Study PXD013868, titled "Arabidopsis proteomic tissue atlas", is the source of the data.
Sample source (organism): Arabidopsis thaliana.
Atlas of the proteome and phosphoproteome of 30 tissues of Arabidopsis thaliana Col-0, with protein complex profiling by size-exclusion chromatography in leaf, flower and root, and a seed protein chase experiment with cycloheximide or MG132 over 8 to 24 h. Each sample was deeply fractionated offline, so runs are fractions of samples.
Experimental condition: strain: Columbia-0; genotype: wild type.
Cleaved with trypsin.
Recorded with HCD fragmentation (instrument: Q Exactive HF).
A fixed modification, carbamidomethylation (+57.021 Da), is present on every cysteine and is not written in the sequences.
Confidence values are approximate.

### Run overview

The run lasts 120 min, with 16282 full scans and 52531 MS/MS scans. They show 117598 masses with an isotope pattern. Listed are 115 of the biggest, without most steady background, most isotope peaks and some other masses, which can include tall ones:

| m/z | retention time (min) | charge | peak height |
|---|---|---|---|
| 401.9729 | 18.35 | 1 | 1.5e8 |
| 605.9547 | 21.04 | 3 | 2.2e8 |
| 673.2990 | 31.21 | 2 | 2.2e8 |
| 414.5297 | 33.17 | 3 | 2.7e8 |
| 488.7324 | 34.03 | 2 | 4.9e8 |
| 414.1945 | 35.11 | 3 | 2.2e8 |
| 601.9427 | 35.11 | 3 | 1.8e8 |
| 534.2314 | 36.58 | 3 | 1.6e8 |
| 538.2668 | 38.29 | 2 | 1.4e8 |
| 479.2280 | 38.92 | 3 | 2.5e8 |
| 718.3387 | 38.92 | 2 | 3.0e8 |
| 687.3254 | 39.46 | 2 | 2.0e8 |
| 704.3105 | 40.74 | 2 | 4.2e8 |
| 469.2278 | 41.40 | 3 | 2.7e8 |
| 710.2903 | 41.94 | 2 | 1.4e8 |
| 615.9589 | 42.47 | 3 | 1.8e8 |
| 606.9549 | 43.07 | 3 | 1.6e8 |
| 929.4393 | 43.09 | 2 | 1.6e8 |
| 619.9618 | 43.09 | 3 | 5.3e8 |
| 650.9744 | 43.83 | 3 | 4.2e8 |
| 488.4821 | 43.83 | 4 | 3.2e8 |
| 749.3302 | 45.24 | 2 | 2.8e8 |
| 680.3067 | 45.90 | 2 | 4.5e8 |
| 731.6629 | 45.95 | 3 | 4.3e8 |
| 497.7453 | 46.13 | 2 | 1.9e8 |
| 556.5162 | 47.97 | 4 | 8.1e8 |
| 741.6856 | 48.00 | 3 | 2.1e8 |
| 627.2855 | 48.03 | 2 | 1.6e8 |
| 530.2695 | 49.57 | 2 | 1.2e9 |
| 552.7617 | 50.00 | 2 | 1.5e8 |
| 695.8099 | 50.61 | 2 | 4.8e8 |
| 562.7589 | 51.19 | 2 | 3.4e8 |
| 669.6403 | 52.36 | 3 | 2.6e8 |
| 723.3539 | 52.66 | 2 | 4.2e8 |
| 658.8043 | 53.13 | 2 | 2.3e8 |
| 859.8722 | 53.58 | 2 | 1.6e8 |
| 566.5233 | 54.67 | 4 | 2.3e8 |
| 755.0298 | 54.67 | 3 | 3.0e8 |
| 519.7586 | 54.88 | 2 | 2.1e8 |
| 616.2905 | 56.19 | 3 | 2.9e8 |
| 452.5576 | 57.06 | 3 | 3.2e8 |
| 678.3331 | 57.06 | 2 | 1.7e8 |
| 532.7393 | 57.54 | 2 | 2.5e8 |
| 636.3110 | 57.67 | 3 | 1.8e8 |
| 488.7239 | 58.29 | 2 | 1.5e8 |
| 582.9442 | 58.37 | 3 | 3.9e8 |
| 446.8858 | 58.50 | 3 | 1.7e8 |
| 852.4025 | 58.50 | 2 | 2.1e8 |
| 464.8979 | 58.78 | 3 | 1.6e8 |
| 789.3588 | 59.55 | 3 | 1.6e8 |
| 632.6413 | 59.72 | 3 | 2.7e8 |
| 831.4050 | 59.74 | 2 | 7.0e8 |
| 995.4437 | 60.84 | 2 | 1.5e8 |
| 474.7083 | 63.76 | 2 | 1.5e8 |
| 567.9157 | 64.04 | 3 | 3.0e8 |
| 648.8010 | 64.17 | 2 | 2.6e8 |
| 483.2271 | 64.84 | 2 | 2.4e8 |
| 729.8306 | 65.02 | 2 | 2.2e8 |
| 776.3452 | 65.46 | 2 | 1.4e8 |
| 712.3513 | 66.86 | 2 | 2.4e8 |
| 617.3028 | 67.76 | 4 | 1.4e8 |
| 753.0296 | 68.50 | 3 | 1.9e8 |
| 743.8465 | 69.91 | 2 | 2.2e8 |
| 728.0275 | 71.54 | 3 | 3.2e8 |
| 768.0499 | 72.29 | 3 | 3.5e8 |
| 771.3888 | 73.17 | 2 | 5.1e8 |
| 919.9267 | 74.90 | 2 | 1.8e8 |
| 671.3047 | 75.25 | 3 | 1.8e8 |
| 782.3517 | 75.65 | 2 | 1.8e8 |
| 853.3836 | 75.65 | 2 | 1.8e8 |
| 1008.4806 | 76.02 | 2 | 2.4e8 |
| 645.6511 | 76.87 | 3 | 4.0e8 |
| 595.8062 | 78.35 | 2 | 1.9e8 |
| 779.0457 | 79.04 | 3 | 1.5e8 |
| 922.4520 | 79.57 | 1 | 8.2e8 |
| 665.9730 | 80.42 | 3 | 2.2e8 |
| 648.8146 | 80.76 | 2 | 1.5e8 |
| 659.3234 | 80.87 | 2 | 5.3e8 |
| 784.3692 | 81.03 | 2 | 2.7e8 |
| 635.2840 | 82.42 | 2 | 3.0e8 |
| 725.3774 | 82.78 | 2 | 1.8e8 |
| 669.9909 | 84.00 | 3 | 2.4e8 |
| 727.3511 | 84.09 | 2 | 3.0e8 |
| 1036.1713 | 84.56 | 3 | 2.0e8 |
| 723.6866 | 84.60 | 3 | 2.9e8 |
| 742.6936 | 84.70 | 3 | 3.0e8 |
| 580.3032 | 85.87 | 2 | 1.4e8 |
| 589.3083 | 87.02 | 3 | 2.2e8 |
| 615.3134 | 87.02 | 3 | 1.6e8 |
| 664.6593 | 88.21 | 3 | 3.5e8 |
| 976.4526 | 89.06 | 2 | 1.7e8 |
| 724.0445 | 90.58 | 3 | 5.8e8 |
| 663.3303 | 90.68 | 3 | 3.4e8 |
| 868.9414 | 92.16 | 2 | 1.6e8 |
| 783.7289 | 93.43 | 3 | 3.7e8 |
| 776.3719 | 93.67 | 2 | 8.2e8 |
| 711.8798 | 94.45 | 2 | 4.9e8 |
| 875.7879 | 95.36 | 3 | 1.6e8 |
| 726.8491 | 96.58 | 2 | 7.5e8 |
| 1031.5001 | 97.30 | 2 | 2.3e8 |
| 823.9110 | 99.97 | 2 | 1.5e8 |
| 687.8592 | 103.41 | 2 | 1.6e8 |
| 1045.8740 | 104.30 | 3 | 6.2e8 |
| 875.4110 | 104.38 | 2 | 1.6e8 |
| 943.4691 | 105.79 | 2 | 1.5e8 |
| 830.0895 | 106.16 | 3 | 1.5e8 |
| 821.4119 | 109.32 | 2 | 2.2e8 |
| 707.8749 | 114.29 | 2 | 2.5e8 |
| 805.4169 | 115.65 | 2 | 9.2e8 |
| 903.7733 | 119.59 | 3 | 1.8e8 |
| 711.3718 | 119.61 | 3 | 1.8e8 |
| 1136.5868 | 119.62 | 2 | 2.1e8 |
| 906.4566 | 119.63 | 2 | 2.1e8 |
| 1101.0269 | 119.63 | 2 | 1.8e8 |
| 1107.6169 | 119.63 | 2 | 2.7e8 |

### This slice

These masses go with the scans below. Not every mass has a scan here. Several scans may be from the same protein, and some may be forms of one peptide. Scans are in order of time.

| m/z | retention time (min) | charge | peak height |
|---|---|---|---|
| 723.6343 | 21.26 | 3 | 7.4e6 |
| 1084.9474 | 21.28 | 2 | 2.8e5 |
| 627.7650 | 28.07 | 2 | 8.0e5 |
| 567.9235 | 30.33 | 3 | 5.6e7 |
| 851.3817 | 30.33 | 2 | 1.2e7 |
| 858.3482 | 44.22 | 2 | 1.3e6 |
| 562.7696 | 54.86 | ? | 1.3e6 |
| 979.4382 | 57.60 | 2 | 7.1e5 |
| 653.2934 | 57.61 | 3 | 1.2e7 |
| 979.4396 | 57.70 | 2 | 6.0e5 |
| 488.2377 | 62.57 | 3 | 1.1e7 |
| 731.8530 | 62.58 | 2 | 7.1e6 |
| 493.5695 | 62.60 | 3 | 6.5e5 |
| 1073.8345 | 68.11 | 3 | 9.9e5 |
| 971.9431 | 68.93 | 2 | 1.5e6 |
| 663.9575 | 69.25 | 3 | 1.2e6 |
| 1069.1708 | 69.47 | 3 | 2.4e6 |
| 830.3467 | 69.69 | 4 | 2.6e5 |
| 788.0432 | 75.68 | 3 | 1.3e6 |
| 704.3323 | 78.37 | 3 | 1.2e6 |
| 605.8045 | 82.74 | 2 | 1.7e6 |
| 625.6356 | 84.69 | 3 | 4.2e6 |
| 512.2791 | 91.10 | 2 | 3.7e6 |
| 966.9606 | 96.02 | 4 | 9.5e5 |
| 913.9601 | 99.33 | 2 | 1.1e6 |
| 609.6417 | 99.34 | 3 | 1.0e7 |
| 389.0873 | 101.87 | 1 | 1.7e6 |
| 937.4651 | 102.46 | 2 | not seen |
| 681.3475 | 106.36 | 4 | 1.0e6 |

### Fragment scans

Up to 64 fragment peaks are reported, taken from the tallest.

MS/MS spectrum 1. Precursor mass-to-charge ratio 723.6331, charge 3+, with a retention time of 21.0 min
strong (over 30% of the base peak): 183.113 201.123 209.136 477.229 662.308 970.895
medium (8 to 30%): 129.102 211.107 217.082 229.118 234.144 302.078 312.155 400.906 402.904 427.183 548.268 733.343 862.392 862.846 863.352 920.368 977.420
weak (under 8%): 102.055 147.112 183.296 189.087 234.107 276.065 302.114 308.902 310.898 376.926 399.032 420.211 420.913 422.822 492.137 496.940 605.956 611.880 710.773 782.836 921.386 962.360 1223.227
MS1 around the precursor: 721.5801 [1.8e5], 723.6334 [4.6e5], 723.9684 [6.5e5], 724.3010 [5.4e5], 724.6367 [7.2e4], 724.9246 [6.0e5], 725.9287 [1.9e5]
Fragment annotation:
ion	m/z
y1+ +K	147.11
y2+ +S	234.14
y4+ +GE	420.21
y5+ +G	477.23
y6+ +A	548.27
y7+ +N	662.31
y8+ +A	733.34
y9+ +E	862.39
y10+ +D	977.42
y15++	782.84
y16++ +C	862.85
y17++ +D	920.37
y18++ +T	970.90
b2+ +EV	229.12
y1-H2O+	129.10
b2-H2O+	211.11
b3-H2O+	312.16
b4-H2O+	427.18
a1+	102.06
a2+	201.12
TD-CO internal	189.09
TD internal	217.08
DC internal	276.07
TDCD internal	492.14
y16++ iso1	863.35
Putative peptide: EVTDCDSQKEDEANAGGESK
Certainty: 0.99
Other contenders: none found
Source protein: hypothetical protein (AT9943_LOCUS2835, A0A7G2DXR5)

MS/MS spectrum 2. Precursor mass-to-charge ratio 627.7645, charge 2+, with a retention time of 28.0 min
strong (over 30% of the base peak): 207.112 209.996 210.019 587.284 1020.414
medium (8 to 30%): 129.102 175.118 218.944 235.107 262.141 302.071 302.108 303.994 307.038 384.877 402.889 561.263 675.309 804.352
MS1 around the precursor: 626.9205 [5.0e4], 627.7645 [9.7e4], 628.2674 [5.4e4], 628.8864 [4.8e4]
Fragment annotation:
ion	m/z
y1+ +R	175.12
y5+	561.26
y6+ +N	675.31
y7+ +E	804.35
y9+ +SE	1020.41
b2+ +SF	235.11
a2+	207.11
Putative peptide: SFSEENGEAER
Certainty: 0.99
Other contenders: none found
Source protein: hypothetical protein (AT9943_LOCUS11542, A0A7G2EP43)

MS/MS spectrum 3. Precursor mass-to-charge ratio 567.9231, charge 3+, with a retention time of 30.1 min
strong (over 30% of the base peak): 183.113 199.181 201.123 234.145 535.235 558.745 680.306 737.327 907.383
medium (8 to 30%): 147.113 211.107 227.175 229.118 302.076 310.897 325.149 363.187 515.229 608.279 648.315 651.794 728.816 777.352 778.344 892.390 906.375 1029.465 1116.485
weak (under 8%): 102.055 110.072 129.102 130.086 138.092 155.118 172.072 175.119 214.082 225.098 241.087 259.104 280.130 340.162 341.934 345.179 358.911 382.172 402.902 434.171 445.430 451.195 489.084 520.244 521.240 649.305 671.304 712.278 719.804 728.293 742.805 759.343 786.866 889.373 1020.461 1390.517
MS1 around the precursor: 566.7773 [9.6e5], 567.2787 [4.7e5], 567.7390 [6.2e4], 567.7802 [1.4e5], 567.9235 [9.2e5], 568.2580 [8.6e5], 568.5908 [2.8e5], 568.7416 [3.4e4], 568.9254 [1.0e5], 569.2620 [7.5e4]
Fragment annotation:
ion	m/z
y1+ +K	147.11
y2+ +S	234.15
y3+ +E	363.19
y5+ +GD	535.24
y6+ +I	648.32
y8+ +DE	892.39
y9++ +H	515.23
y10+ +S	1116.49
y10++	558.75
y11++ +V	608.28
y12++ +S	651.79
y13++ +G	680.31
y14++ +N	737.33
y15++ +V	786.87
b2+ +EV	229.12
y1-H2O+	129.10
y1-NH3+	130.09
y3-H2O+	345.18
y13-H2O++	671.30
y14-NH3++	728.82
b2-H2O+	211.11
b3-H2O+	325.15
b4-H2O+	382.17
b9-H2O+	907.38
a1+	102.06
a2+	201.12
NG internal	172.07
SH internal	225.10
NGS internal	259.10
imm. H	110.07
Putative peptide: EVNGSVSHDEIGDESK
Certainty: 0.99
Other contenders: none found
Source protein: hypothetical protein (AT9943_LOCUS2835, A0A7G2DXR5)

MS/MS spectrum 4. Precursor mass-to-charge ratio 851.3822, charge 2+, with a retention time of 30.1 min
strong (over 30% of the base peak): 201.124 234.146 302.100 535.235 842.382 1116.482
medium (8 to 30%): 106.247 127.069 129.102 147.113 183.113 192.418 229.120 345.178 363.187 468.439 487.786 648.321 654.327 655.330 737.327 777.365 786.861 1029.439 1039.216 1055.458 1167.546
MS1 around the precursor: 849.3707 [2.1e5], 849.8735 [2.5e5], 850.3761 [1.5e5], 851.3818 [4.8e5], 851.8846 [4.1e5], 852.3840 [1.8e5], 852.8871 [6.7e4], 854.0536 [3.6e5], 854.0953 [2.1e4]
The same neutral mass as scan 3, at another charge and at about the same time. Shared peaks include scan 3's y1+, y2+, y3+, y5+, y6+, y10+, y14++ and y15++.
Fragment annotation:
ion	m/z
y1+ +K	147.11
y2+ +S	234.15
y3+ +E	363.19
y5+ +GD	535.24
y6+ +I	648.32
y7+ +E	777.37
y9+ +HD	1029.44
y10+ +S	1116.48
y14++	737.33
y15++ +V	786.86
b2+ +EV	229.12
y1-H2O+	129.10
y3-H2O+	345.18
a2+	201.12
parent-H2O++	842.38
GDE internal	302.10
Putative peptide: EVNGSVSHDEIGDESK
Certainty: 0.99
Other contenders: none found
Source protein: hypothetical protein (AT9943_LOCUS2835, A0A7G2DXR5)

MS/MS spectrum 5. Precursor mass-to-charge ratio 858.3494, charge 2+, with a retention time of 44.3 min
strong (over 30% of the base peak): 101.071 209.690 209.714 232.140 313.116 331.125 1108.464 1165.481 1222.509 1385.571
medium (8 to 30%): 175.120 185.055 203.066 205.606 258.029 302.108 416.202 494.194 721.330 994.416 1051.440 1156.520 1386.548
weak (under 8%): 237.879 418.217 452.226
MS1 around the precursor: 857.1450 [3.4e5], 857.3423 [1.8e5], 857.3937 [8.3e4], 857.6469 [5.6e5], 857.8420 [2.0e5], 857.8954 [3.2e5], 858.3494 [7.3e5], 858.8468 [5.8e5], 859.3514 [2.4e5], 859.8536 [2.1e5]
Fragment annotation:
ion	m/z
y1+ +R	175.12
y2+ +G	232.14
y3+ +W	418.22
y6+ +SDT	721.33
y9+ +GSE	994.42
y10+ +G	1051.44
y11+ +G	1108.46
y12+ +G	1165.48
y13+ +G	1222.51
y14+ +Y	1385.57
b2+ +DS	203.07
b3+ +Q	331.13
b4+ +Y	494.19
b2-H2O+	185.06
b3-H2O+	313.12
imm. Q	101.07
Putative peptide: DSQYGGGGGSESDTWGR
Certainty: 0.99
Other contenders: none found
Source protein: Eukaryotic translation initiation factor 4B3 (EIF4B3, Q9SZP8)

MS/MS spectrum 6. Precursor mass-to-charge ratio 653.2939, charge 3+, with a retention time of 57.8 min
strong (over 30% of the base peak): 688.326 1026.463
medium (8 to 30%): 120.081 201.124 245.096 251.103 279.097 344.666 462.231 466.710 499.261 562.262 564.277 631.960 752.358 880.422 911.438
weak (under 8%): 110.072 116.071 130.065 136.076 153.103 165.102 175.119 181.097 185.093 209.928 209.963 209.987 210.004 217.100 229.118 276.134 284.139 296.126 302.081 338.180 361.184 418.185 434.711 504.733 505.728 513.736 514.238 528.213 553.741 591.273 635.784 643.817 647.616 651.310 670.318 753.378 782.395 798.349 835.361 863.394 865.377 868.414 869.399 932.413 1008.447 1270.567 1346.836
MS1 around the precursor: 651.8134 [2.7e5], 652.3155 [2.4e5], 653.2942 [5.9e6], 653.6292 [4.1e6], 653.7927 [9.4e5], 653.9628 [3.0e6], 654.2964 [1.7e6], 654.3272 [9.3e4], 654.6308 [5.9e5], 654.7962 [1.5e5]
Fragment annotation:
ion	m/z
y1+ +R	175.12
y3+ +GE	361.18
y3++	181.10
y4+ +T	462.23
y5+ +E	591.27
y6+ +P	688.33
y6++	344.67
y7+ +M[+15.9949]	835.36
y7++	418.19
y8+ +P	932.41
y8++	466.71
y14++	865.38
b2+ +DL	229.12
b4+ +NR	499.26
b6+ +PW	782.40
b7+ +E	911.44
b8+ +D	1026.46
b8++	513.74
b9++ +P	562.26
b10++ +M[+15.9949]	635.78
y6-H2O+	670.32
y8-CH4SO+	868.41
y8-CH4SO++	434.71
b8-H2O+	1008.45
b8-H2O++	504.73
a2+	201.12
parent-CH4SO+++	631.96
parent-NH3+++	647.62
PM[+15.9949]-CO internal	217.10
PM[+15.9949] internal	245.10
PW internal	284.14
PWED internal	528.21
Putative peptide: DLNRPWEDPM[+15.9949]PETGER
Certainty: 0.99
Other contenders: none found
Source protein: Probable pre-mRNA-splicing factor ATP-dependent RNA helicase DEAH5 (At3g26560, Q38953)

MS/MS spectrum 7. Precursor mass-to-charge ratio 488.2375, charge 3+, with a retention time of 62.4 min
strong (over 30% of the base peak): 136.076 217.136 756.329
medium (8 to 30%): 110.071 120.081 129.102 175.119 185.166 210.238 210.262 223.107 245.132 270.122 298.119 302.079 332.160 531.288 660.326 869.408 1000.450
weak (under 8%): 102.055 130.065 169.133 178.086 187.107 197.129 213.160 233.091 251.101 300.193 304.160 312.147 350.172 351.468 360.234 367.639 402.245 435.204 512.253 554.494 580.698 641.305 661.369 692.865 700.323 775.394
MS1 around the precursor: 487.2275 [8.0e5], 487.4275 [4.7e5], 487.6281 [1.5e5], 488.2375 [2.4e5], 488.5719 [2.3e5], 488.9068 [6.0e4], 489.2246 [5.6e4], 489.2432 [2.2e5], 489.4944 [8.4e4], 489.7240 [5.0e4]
Fragment annotation:
ion	m/z
y1+ +R	175.12
y2+ +E	304.16
y4+ +AH	512.25
y5+ +E	641.31
y6+ +D	756.33
y7+ +L	869.41
y7++	435.20
y8+ +M	1000.45
b2+ +YS	251.10
b3+ +V	350.17
y5-H2O++	312.15
b2-H2O+	233.09
b3-H2O+	332.16
a2+	223.11
VI-CO internal	185.17
SV internal	187.11
VI internal	213.16
IM-CO internal	217.14
IM internal	245.13
SVI internal	300.19
imm. E	102.06
imm. H	110.07
imm. Y	136.08
Putative peptide: YSVIMLDEAHER
Certainty: 0.65
Other contenders: YSVIMIDEAHER, 0.35
The sequence fits with Ile and with Leu.
Source protein: Probable pre-mRNA-splicing factor ATP-dependent RNA helicase DEAH5 (At3g26560, Q38953) (or a close relative)

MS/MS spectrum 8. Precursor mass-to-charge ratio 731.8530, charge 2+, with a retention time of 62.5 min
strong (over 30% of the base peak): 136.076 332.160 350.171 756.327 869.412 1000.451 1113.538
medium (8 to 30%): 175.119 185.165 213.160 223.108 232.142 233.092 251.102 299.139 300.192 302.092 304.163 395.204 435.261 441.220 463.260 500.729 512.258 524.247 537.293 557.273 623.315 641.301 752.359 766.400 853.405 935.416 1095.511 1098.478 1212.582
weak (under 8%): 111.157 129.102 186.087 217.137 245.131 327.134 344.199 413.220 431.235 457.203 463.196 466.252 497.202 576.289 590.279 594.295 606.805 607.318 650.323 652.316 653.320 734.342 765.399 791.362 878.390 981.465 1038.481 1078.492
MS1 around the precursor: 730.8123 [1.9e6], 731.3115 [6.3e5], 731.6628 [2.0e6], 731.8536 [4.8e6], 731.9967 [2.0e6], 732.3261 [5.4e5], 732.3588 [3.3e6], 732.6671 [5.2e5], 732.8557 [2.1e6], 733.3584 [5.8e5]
Fragment annotation:
ion	m/z
y1+ +R	175.12
y2+ +E	304.16
y3+ +H	441.22
y4+ +A	512.26
y5+ +E	641.30
y6+ +D	756.33
y7+ +L	869.41
y8+ +M	1000.45
y8++	500.73
y9+ +I	1113.54
y9++	557.27
y10++ +V	606.81
y11++ +S	650.32
b2+ +YS	251.10
b3+ +V	350.17
b4+ +I	463.26
b5+ +M	594.30
b2-H2O+	233.09
b3-H2O+	332.16
b5-H2O+	576.29
a2+	223.11
a4+	435.26
VI-CO internal	185.17
VI internal	213.16
IM-CO internal	217.14
IM internal	245.13
SVI internal	300.19
VIM internal	344.20
SVIM internal	431.24
imm. Y	136.08
Putative peptide: YSVIMLDEAHER
Certainty: 0.65
Other contenders: YSVIMIDEAHER, 0.35
The sequence fits with Ile and with Leu.
Source protein: Probable pre-mRNA-splicing factor ATP-dependent RNA helicase DEAH5 (At3g26560, Q38953) (or a close relative)
Looks chimeric with: KPESEYGSGYGGQTEVEYGR [z=3] - y2+ 232.14, y3+ 395.20, y4+ 524.25, y5+ 623.32, y6+ 752.36, b7+ 791.36, y7+ 853.41, b8+ 878.39, b9+ 935.42, y8+ 981.47, y9+ 1038.48, y10+ 1095.51, b10+ 1098.48

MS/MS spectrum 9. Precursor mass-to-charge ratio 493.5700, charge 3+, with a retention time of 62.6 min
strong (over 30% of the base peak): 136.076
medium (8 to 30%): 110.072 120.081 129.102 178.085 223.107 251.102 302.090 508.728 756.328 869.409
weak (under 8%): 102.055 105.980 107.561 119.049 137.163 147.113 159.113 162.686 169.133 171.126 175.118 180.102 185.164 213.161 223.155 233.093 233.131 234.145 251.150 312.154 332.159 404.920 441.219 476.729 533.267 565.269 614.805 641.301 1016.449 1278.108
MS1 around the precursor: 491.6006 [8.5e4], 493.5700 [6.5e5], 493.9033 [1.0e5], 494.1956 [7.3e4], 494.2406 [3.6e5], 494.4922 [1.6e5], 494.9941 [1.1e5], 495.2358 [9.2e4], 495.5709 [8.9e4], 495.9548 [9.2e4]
Fragment annotation:
ion	m/z
y1+ +R	175.12
y3+ +HE	441.22
y5+ +EA	641.30
y6+ +D	756.33
y7+ +L	869.41
y8+ +M[+15.9949]	1016.45
y8++	508.73
y9++ +I	565.27
y10++ +V	614.81
b2+ +YS	251.10
y5-H2O++	312.15
y8-CH4SO++	476.73
y9-CH4SO++	533.27
b2-H2O+	233.09
b3-H2O+	332.16
a2+	223.11
VI-CO internal	185.16
VI internal	213.16
imm. E	102.06
imm. H	110.07
imm. Y	136.08
Putative peptide: YSVIM[+15.9949]LDEAHER
Certainty: 0.65
Other contenders: YSVIM[+15.9949]IDEAHER, 0.35
The sequence fits with Ile and with Leu.
Source protein: Probable pre-mRNA-splicing factor ATP-dependent RNA helicase DEAH5 (At3g26560, Q38953) (or a close relative)

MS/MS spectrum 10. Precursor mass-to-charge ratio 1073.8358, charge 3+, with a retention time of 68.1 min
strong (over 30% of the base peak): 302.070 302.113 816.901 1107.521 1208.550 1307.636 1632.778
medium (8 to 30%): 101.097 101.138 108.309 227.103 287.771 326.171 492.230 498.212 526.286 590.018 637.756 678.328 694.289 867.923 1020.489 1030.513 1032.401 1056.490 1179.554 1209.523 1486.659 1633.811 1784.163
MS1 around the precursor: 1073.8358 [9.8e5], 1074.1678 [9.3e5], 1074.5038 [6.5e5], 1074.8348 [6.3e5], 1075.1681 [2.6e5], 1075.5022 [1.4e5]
Fragment annotation:
ion	m/z
y4+	492.23
y6+ +SV	678.33
y9+ +QDV	1020.49
y10+ +S	1107.52
y11+ +T	1208.55
y12+ +V	1307.64
y15+ +PEV	1632.78
y15++	816.90
b9+	1032.40
b11++ +NQ	637.76
b12++ +L	694.29
b13+ +V	1486.66
PE internal	227.10
PEV internal	326.17
PEVVT internal	526.29
Putative peptide: M[+15.9949]EDNGKPEDNQLVTPEVVTSQDVSVEESK
Certainty: 0.90
Other contenders: none found
Source protein: hypothetical protein (AT9943_LOCUS2835, A0A7G2DXR5)

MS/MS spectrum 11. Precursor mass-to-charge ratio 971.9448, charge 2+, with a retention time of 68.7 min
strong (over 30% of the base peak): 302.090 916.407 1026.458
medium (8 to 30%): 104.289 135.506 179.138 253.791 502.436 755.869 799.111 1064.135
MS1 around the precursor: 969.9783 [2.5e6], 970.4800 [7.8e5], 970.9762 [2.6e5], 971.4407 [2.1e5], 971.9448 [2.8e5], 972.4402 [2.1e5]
Fragment annotation:
ion	m/z
y8+	916.41
b8+	1026.46
Putative peptide: DLNRPWEDPMPETGER via the M+1 peak
Certainty: 0.60
Other contenders: none found
Source protein: Probable pre-mRNA-splicing factor ATP-dependent RNA helicase DEAH5 (At3g26560, Q38953), if the peptide is right

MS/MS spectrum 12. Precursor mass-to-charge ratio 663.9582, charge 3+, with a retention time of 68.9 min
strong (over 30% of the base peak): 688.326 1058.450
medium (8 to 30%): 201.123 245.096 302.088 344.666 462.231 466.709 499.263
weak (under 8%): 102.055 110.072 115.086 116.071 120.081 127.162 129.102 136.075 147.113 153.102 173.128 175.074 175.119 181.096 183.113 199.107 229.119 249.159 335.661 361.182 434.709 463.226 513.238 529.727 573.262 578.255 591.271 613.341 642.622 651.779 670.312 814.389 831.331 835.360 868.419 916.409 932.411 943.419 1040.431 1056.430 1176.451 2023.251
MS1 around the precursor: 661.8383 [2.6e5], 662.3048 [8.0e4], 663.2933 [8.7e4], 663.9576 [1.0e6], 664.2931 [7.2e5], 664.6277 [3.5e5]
Compared with scan 6, this peptide measures about 31.99 Da heavier. The peaks in common include scan 6's y3++, y4+, y5+, y6+, y6++, y7+, y8+ and y8++. Shifted by that mass, divided by the ion's charge: that scan's b6+ to 814.39, b7+ to 943.42, b8+ to 1058.45, b8++ to 529.73, b9++ to 578.26.
Fragment annotation:
ion	m/z
y1+ +R	175.12
y3+ +GE	361.18
y3++	181.10
y4+ +T	462.23
y5+ +E	591.27
y6+ +P	688.33
y6++	344.67
y7+ +M[+15.9949]	835.36
y8+ +P	932.41
y8++	466.71
b2+ +DL	229.12
b4+ +NR	499.26
b6+ +PW[+31.9898]	814.39
b7+ +E	943.42
b8+ +D	1058.45
b8++	529.73
b9++ +P	578.26
b10++ +M[+15.9949]	651.78
y5-H2O+	573.26
y6-H2O+	670.31
y6-H2O++	335.66
y8-CH4SO+	868.42
y8-CH4SO++	434.71
b8-H2O+	1040.43
a2+	201.12
parent-CH4SO+++	642.62
PM[+15.9949] internal	245.10
imm. E	102.06
Putative peptide: DLNRPW[+31.9898]EDPM[+15.9949]PETGER
Certainty: 0.85
Other contenders: none found
Source protein: Probable pre-mRNA-splicing factor ATP-dependent RNA helicase DEAH5 (At3g26560, Q38953)

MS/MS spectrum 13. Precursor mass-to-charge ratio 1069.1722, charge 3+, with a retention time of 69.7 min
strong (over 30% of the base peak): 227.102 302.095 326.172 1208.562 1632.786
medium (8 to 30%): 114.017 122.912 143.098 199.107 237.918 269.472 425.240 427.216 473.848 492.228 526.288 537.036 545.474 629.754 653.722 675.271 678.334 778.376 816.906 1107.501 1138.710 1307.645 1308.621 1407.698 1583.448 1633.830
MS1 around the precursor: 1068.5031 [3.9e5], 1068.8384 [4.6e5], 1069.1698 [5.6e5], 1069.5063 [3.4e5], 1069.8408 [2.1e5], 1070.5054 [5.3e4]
Fragment annotation:
ion	m/z
y4+	492.23
y6+ +SV	678.33
y10+	1107.50
y11+ +T	1208.56
y12+ +V	1307.65
y15+ +PEV	1632.79
y15++	816.91
b6+	675.27
b11++	629.75
PEV internal	326.17
PEVV internal	425.24
VTPE internal	427.22
PEVVT internal	526.29
Putative peptide: MEDNGKPEDNQLVTPEVVTSQDVSVEESK via the M+2 peak
Certainty: 0.90
Other contenders: none found
Source protein: hypothetical protein (AT9943_LOCUS2835, A0A7G2DXR5)

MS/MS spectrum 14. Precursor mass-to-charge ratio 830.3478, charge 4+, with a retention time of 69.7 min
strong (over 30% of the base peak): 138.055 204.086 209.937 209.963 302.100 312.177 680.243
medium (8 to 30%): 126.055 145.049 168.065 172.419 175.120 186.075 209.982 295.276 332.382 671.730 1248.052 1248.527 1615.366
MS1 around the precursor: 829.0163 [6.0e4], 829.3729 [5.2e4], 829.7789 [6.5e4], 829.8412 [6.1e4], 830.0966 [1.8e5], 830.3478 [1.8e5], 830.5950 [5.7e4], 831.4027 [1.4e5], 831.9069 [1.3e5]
Fragment annotation: none
Putative peptide: no peptide assigned

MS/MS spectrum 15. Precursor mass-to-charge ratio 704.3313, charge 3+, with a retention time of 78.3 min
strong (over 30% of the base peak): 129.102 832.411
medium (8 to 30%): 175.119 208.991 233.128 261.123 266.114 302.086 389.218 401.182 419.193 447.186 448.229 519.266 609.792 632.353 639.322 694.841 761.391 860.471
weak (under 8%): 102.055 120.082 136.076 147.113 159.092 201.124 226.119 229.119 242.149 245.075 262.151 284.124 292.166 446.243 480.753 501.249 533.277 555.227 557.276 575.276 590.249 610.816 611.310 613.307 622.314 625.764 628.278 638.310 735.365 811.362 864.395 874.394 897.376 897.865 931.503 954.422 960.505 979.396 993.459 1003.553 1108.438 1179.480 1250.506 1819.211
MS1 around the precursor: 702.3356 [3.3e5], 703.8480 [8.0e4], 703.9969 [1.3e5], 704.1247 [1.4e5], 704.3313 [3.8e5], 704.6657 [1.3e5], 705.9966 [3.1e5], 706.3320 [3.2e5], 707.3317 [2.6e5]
Fragment annotation:
ion	m/z
y1+ +R	175.12
y2+ +S	262.15
y3+ +W	448.23
y4+ +A	519.27
y5+ +L	632.35
y6+ +E	761.39
y7+ +V	860.47
y8+ +A	931.50
y16++	874.39
b5+	533.28
b9+	979.40
b10+ +E	1108.44
b11+ +A	1179.48
b11++	590.25
b12+ +A	1250.51
b12++	625.76
y4-H2O+	501.25
AAV internal	242.15
imm. E	102.06
imm. W	159.09
Putative peptide: KSM[+15.9949]GLSDEDEAAVELAWSR via the M+1 peak
Certainty: 0.99
Other contenders: none found
Source protein: Alpha/beta-Hydrolases superfamily protein (At2g32520, A0A1P8AZN3)

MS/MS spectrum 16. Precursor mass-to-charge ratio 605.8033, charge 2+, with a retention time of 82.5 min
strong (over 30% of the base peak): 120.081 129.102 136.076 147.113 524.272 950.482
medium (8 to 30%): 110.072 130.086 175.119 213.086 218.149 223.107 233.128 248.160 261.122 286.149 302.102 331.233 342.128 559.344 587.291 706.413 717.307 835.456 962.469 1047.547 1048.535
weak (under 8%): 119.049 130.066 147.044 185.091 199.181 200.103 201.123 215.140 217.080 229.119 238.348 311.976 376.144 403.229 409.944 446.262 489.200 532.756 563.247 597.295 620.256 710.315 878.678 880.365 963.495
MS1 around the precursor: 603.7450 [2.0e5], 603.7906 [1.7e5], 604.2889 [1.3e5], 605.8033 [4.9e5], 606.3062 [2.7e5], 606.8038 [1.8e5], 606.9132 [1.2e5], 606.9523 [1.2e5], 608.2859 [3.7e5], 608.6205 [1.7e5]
Fragment annotation:
ion	m/z
y1+ +K	147.11
y2+ +A	218.15
y3+ +I	331.23
y4+ +D	446.26
y5+ +L	559.34
y6+ +F	706.41
y7+ +E	835.46
y8+ +D	950.48
y9+ +P	1047.55
y9++	524.27
b2+ +YP	261.12
b3+ +D	376.14
b7+	880.37
y1-H2O+	129.10
y1-NH3+	130.09
y2-NH3+	201.12
a2+	233.13
parent-NH3++	597.30
PD-CO internal	185.09
PD internal	213.09
LD internal	229.12
PDE internal	342.13
PDEF internal	489.20
PDEFLD internal	717.31
imm. F	120.08
imm. Y	136.08
Putative peptide: YPDEFLDIAK
Certainty: 0.99
Other contenders: none found
Source protein: Large ribosomal subunit protein mL46 (Q9MA21)

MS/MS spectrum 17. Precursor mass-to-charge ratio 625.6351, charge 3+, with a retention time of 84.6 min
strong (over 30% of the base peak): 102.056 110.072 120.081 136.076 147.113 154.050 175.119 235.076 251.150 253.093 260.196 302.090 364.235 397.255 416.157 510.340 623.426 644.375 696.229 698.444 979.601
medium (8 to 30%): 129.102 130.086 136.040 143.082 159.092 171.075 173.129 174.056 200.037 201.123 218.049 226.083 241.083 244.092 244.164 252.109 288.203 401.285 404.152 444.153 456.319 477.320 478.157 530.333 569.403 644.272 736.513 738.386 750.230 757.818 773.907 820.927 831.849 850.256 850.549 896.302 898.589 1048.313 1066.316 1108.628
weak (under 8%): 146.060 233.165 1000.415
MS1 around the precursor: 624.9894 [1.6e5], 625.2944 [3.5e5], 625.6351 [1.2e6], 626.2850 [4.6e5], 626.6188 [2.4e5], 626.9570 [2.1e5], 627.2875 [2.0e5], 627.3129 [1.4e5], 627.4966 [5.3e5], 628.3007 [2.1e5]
Fragment annotation:
ion	m/z
y1+ +K	147.11
y2+ +L	260.20
y3+ +H	397.26
y4+ +I	510.34
y5+ +L	623.43
y6+ +L	736.51
y7+ +N	850.55
y8+ +E	979.60
y9+ +E	1108.63
y13++	820.93
b2+ +SM[+15.9949]	235.08
b4+ +EN	478.16
b5+ +W[+31.9898]	696.23
b7+ +AE	896.30
y1-H2O+	129.10
y1-NH3+	130.09
b2-CH4SO+	171.08
b6-NH3+	750.23
LIH internal	364.24
LLIH internal	477.32
imm. E	102.06
imm. H	110.07
imm. W	159.09
Putative peptide: SM[+15.9949]ENW[+31.9898]AEENLLIHLK
Certainty: 0.85
Other contenders: none found
Source protein: Stearoyl-[acyl-carrier-protein] 9-desaturase 7, chloroplastic (FAB2, O22832)

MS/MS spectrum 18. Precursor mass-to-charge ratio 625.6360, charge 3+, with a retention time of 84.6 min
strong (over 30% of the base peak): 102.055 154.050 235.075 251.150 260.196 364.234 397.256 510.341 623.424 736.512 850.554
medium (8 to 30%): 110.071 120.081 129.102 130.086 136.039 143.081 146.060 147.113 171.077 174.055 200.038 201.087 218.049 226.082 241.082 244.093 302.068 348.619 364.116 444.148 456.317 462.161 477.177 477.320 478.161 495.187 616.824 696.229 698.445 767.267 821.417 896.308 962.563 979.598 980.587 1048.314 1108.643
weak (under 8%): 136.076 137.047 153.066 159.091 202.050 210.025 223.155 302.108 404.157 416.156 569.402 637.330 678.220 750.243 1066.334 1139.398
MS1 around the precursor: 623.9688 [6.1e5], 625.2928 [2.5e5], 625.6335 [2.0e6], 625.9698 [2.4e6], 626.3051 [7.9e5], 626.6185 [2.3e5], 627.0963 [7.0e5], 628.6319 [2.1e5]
Same precursor as scan 17 and at about the same time. Shared peaks include scan 17's y2+, y3+, y4+, y5+, y6+, y7+, y8+ and y9+.
Fragment annotation:
ion	m/z
y1+ +K	147.11
y2+ +L	260.20
y3+ +H	397.26
y4+ +I	510.34
y5+ +L	623.42
y6+ +L	736.51
y7+ +N	850.55
y8+ +E	979.60
y9+ +E	1108.64
b2+ +SM[+15.9949]	235.08
b3+ +E	364.12
b4+ +N	478.16
b5+ +W[+31.9898]	696.23
b6+ +A	767.27
b7+ +E	896.31
b9+ +EN	1139.40
y1-H2O+	129.10
y1-NH3+	130.09
y8-NH3+	962.56
b2-CH4SO+	171.08
b5-H2O+	678.22
b6-NH3+	750.24
AE internal	201.09
IH-CO internal	223.16
EN-H2O internal	226.08
EN internal	244.09
IH internal	251.15
LIH internal	364.23
NW[+31.9898]A internal	404.16
ENW[+31.9898]-H2O internal	444.15
ENW[+31.9898] internal	462.16
LLIH internal	477.32
imm. E	102.06
imm. H	110.07
imm. W	159.09
Putative peptide: SM[+15.9949]ENW[+31.9898]AEENLLIHLK
Certainty: 0.90
Other contenders: none found
Source protein: Stearoyl-[acyl-carrier-protein] 9-desaturase 7, chloroplastic (FAB2, O22832)

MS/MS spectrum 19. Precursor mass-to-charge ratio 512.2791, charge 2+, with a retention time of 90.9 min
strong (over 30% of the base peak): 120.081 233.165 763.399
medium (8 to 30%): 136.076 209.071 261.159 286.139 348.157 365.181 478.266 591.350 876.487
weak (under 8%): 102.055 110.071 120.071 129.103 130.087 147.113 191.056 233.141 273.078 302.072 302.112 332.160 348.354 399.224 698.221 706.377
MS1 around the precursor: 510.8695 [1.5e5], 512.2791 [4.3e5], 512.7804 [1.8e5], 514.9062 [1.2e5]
Fragment annotation:
ion	m/z
y1+ +K	147.11
y2+ +W[+31.9898]	365.18
y3+ +I	478.27
y4+ +I	591.35
y5+ +D	706.38
y6+ +G	763.40
y7+ +L	876.49
b2+ +FL	261.16
y1-H2O+	129.10
y1-NH3+	130.09
y2-NH3+	348.16
a2+	233.17
LGD internal	286.14
IW[+31.9898] internal	332.16
LGDI internal	399.22
imm. F	120.08
Putative peptide: FLGDIIW[+31.9898]K
Certainty: 0.90
Other contenders: none found
Source protein: ATPase GET3B (GET3B, A1L4Y1)

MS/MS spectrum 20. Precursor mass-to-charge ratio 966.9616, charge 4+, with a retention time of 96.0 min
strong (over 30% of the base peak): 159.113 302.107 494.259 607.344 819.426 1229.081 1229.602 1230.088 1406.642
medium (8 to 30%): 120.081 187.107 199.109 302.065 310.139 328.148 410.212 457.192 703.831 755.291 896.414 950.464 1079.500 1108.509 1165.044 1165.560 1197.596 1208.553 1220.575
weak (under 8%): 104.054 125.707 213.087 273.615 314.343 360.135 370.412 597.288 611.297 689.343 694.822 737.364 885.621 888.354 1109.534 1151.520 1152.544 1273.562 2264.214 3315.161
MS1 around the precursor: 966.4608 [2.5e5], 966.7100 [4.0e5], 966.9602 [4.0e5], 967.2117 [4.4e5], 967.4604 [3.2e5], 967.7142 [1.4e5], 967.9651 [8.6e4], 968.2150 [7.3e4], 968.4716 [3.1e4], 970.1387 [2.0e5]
Fragment annotation:
ion	m/z
y3++ +SYK	199.11
y4+ +P	494.26
y5+ +L	607.34
y7+ +PD	819.43
y7++	410.21
y8+ +M	950.46
y9+ +E	1079.50
y10+ +E	1208.55
y12+ +PT	1406.64
y12++	703.83
y20++	1151.52
b2+ +SV	187.11
b11+	1220.58
b21++	1108.51
b22++ +I	1165.04
b23++ +Q	1229.08
y12-H2O++	694.82
b14-NH3++	737.36
a2+	159.11
PD internal	213.09
PTE-H2O internal	310.14
PTE internal	328.15
PTEE internal	457.19
imm. M	104.05
imm. F	120.08
Putative peptide: SVVGDLTHTYFVGNAPM[+15.9949]AHMAIQPTEEMPDLPSYK via the M+2 peak
Certainty: 0.45
Other contenders: SVVGDLTHTYFVGNAPMAHM[+15.9949]AIQPTEEMPDLPSYK via the M+2 peak, 0.40
Too few site-determining ions to place the modification firmly.
Source protein: Large ribosomal subunit protein mL46 (Q9MA21)

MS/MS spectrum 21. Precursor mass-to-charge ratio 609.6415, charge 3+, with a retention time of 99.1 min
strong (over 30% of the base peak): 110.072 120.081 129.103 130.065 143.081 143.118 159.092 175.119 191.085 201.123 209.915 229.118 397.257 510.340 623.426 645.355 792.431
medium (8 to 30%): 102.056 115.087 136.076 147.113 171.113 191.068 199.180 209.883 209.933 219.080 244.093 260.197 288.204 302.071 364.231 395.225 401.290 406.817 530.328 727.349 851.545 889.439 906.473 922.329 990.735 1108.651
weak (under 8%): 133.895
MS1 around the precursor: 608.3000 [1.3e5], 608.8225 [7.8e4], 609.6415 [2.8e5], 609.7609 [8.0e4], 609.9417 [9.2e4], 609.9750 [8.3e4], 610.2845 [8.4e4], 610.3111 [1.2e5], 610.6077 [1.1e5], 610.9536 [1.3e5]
Relative to scan 17, this peptide measures about 47.98 Da lighter. Recurring here: scan 17's y1+, y2+, y3+, y4+ and y5+.
Fragment annotation:
ion	m/z
y1+ +K	147.11
y2+ +L	260.20
y3+ +H	397.26
y4+ +I	510.34
y5+ +L	623.43
b2+ +SM	219.08
y1-H2O+	129.10
a2+	191.09
imm. E	102.06
imm. H	110.07
imm. W	159.09
Putative peptide: SMENWAEENLLIHLK
Certainty: 0.99
Other contenders: none found
Source protein: Stearoyl-[acyl-carrier-protein] 9-desaturase 7, chloroplastic (FAB2, O22832)

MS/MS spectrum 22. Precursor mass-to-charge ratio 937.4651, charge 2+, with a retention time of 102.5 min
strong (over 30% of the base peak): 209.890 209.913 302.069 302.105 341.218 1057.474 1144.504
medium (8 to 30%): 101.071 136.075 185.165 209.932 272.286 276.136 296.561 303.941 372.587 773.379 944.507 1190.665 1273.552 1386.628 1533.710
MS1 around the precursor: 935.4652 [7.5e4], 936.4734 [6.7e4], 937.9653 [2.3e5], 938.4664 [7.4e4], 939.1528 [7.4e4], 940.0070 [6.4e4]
Fragment annotation:
ion	m/z
y8+	1057.47
y9+ +S	1144.50
y10+ +E	1273.55
y11+ +L	1386.63
y12+ +F	1533.71
b3+ +VIQ	341.22
a2+	185.17
QF internal	276.14
imm. Q	101.07
imm. Y	136.08
Putative peptide: VIQFLESPEYNMFTR
Certainty: 0.90
Other contenders: none found
Source protein: ATPase GET3B (GET3B, A1L4Y1)

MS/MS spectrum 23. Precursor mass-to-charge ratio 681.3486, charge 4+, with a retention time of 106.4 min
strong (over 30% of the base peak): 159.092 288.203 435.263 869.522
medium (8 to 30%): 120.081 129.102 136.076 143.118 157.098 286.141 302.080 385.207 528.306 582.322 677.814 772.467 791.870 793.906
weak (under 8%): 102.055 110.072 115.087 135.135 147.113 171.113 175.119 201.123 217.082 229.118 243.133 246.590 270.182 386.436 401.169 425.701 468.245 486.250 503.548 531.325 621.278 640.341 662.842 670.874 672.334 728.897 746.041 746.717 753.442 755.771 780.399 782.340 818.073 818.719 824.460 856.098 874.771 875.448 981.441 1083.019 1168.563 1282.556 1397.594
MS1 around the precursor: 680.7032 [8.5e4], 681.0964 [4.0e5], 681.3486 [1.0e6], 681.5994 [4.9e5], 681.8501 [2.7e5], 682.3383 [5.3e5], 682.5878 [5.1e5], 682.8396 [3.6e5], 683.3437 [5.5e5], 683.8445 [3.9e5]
Fragment annotation:
ion	m/z
y1+ +R	175.12
y2+ +I	288.20
y4+ +KD	531.33
y7+ +GAI	772.47
y8+ +P	869.52
y8++	435.26
y9++ +W	528.31
y12++ +GLD	670.87
y14++ +MD	793.91
y20+++	746.04
y22+++ +DT	818.07
y24+++ +GL	874.77
b2+ +VG	157.10
b3+ +L	270.18
b4+ +D	385.21
b5+ +T	486.25
b5-H2O+	468.25
a2+	129.10
GL-CO internal	143.12
GL internal	171.11
LD-CO internal	201.12
DT internal	217.08
LD internal	229.12
GLD internal	286.14
DGLD internal	401.17
PGAIKD internal	582.32
imm. E	102.06
imm. H	110.07
imm. W	159.09
Putative peptide: VGLDTAEAQHLMDGLDWPGAIKDIR via the M+1 peak
Certainty: 0.98
Other contenders: none found
Source protein: Alpha/beta-Hydrolases superfamily protein (At2g32520, A0A1P8AZN3)

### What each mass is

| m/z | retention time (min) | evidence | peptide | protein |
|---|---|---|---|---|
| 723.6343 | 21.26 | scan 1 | EVTDCDSQKEDEANAGGESK | hypothetical protein (A0A7G2DXR5) |
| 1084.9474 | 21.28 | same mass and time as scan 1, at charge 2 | EVTDCDSQKEDEANAGGESK | hypothetical protein (A0A7G2DXR5) |
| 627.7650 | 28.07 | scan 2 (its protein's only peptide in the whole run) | SFSEENGEAER | hypothetical protein (A0A7G2EP43) (rests on one peptide) |
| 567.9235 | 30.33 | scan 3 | EVNGSVSHDEIGDESK | hypothetical protein (A0A7G2DXR5) |
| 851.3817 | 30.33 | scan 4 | EVNGSVSHDEIGDESK | hypothetical protein (A0A7G2DXR5) |
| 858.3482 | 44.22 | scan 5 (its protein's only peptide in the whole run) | DSQYGGGGGSESDTWGR | EIF4B3 (rests on one peptide) |
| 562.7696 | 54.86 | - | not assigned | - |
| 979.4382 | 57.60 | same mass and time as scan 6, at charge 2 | DLNRPWEDPM[+15.9949]PETGER | At3g26560 |
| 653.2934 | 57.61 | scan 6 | DLNRPWEDPM[+15.9949]PETGER | At3g26560 |
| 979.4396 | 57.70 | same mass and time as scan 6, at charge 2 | DLNRPWEDPM[+15.9949]PETGER | At3g26560 |
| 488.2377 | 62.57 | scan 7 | YSVIMLDEAHER (I or L uncertain) | At3g26560 (or a close relative) |
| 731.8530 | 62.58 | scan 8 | YSVIMLDEAHER (I or L uncertain) | At3g26560 (or a close relative) |
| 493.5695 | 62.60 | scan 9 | YSVIM[+15.9949]LDEAHER (I or L uncertain) | At3g26560 (or a close relative) |
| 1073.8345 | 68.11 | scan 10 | M[+15.9949]EDNGKPEDNQLVTPEVVTSQDVSVEESK | hypothetical protein (A0A7G2DXR5) |
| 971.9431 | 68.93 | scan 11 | DLNRPWEDPMPETGER via the M+1 peak (uncertain) | At3g26560, if the peptide is right |
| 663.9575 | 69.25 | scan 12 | DLNRPW[+31.9898]EDPM[+15.9949]PETGER | At3g26560 |
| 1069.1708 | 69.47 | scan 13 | MEDNGKPEDNQLVTPEVVTSQDVSVEESK via the M+2 peak | hypothetical protein (A0A7G2DXR5) |
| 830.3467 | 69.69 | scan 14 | not assigned | - |
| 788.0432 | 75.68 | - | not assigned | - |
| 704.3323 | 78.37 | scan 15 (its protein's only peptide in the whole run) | KSM[+15.9949]GLSDEDEAAVELAWSR via the M+1 peak | Alpha/beta-Hydrolases superfamily protein (A0A1P8AZN3) (rests on one peptide) |
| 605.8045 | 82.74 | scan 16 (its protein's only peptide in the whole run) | YPDEFLDIAK | Large ribosomal subunit protein mL46 (Q9MA21) (rests on one peptide) |
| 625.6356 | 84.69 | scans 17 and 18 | SM[+15.9949]ENW[+31.9898]AEENLLIHLK | FAB2 |
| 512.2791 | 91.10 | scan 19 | FLGDIIW[+31.9898]K | GET3B |
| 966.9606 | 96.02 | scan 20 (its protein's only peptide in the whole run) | SVVGDLTHTYFVGNAPM[+15.9949]AHMAIQPTEEMPDLPSYK via the M+2 peak (site uncertain) | Large ribosomal subunit protein mL46 (Q9MA21) (rests on one peptide) |
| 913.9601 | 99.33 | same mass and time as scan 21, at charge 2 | SMENWAEENLLIHLK | FAB2 |
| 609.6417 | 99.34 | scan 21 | SMENWAEENLLIHLK | FAB2 |
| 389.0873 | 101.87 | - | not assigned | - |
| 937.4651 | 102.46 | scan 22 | VIQFLESPEYNMFTR | GET3B |
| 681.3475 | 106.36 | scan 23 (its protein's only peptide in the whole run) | VGLDTAEAQHLMDGLDWPGAIKDIR via the M+1 peak | Alpha/beta-Hydrolases superfamily protein (A0A1P8AZN3) (rests on one peptide) |

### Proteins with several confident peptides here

- Scans 1, 3, 4, 10 and 13: 3 peptides of hypothetical protein (AT9943_LOCUS2835, A0A7G2DXR5). These scans cover residues 119-147 and 180-215 of its 797 residues.
- Scans 6, 7, 8, 9 and 12: 2 peptides of Probable pre-mRNA-splicing factor ATP-dependent RNA helicase DEAH5 (At3g26560, Q38953). These scans cover residues 455-470 and 629-640 of its 1168 residues. 1 of the peptides could also come from a close relative. Scan 11 may belong here too.
- Scans 15 and 23: 2 peptides of Alpha/beta-Hydrolases superfamily protein (At2g32520, A0A1P8AZN3). These scans cover residues 148-172 and 289-307 of its 317 residues.
- Scans 16 and 20: 2 peptides of Large ribosomal subunit protein mL46 (Q9MA21). These scans cover residues 65-74 and 166-200 of its 254 residues.
- Scans 19 and 22: 2 peptides of ATPase GET3B (GET3B, A1L4Y1). These scans cover residues 219-233 and 404-411 of its 411 residues.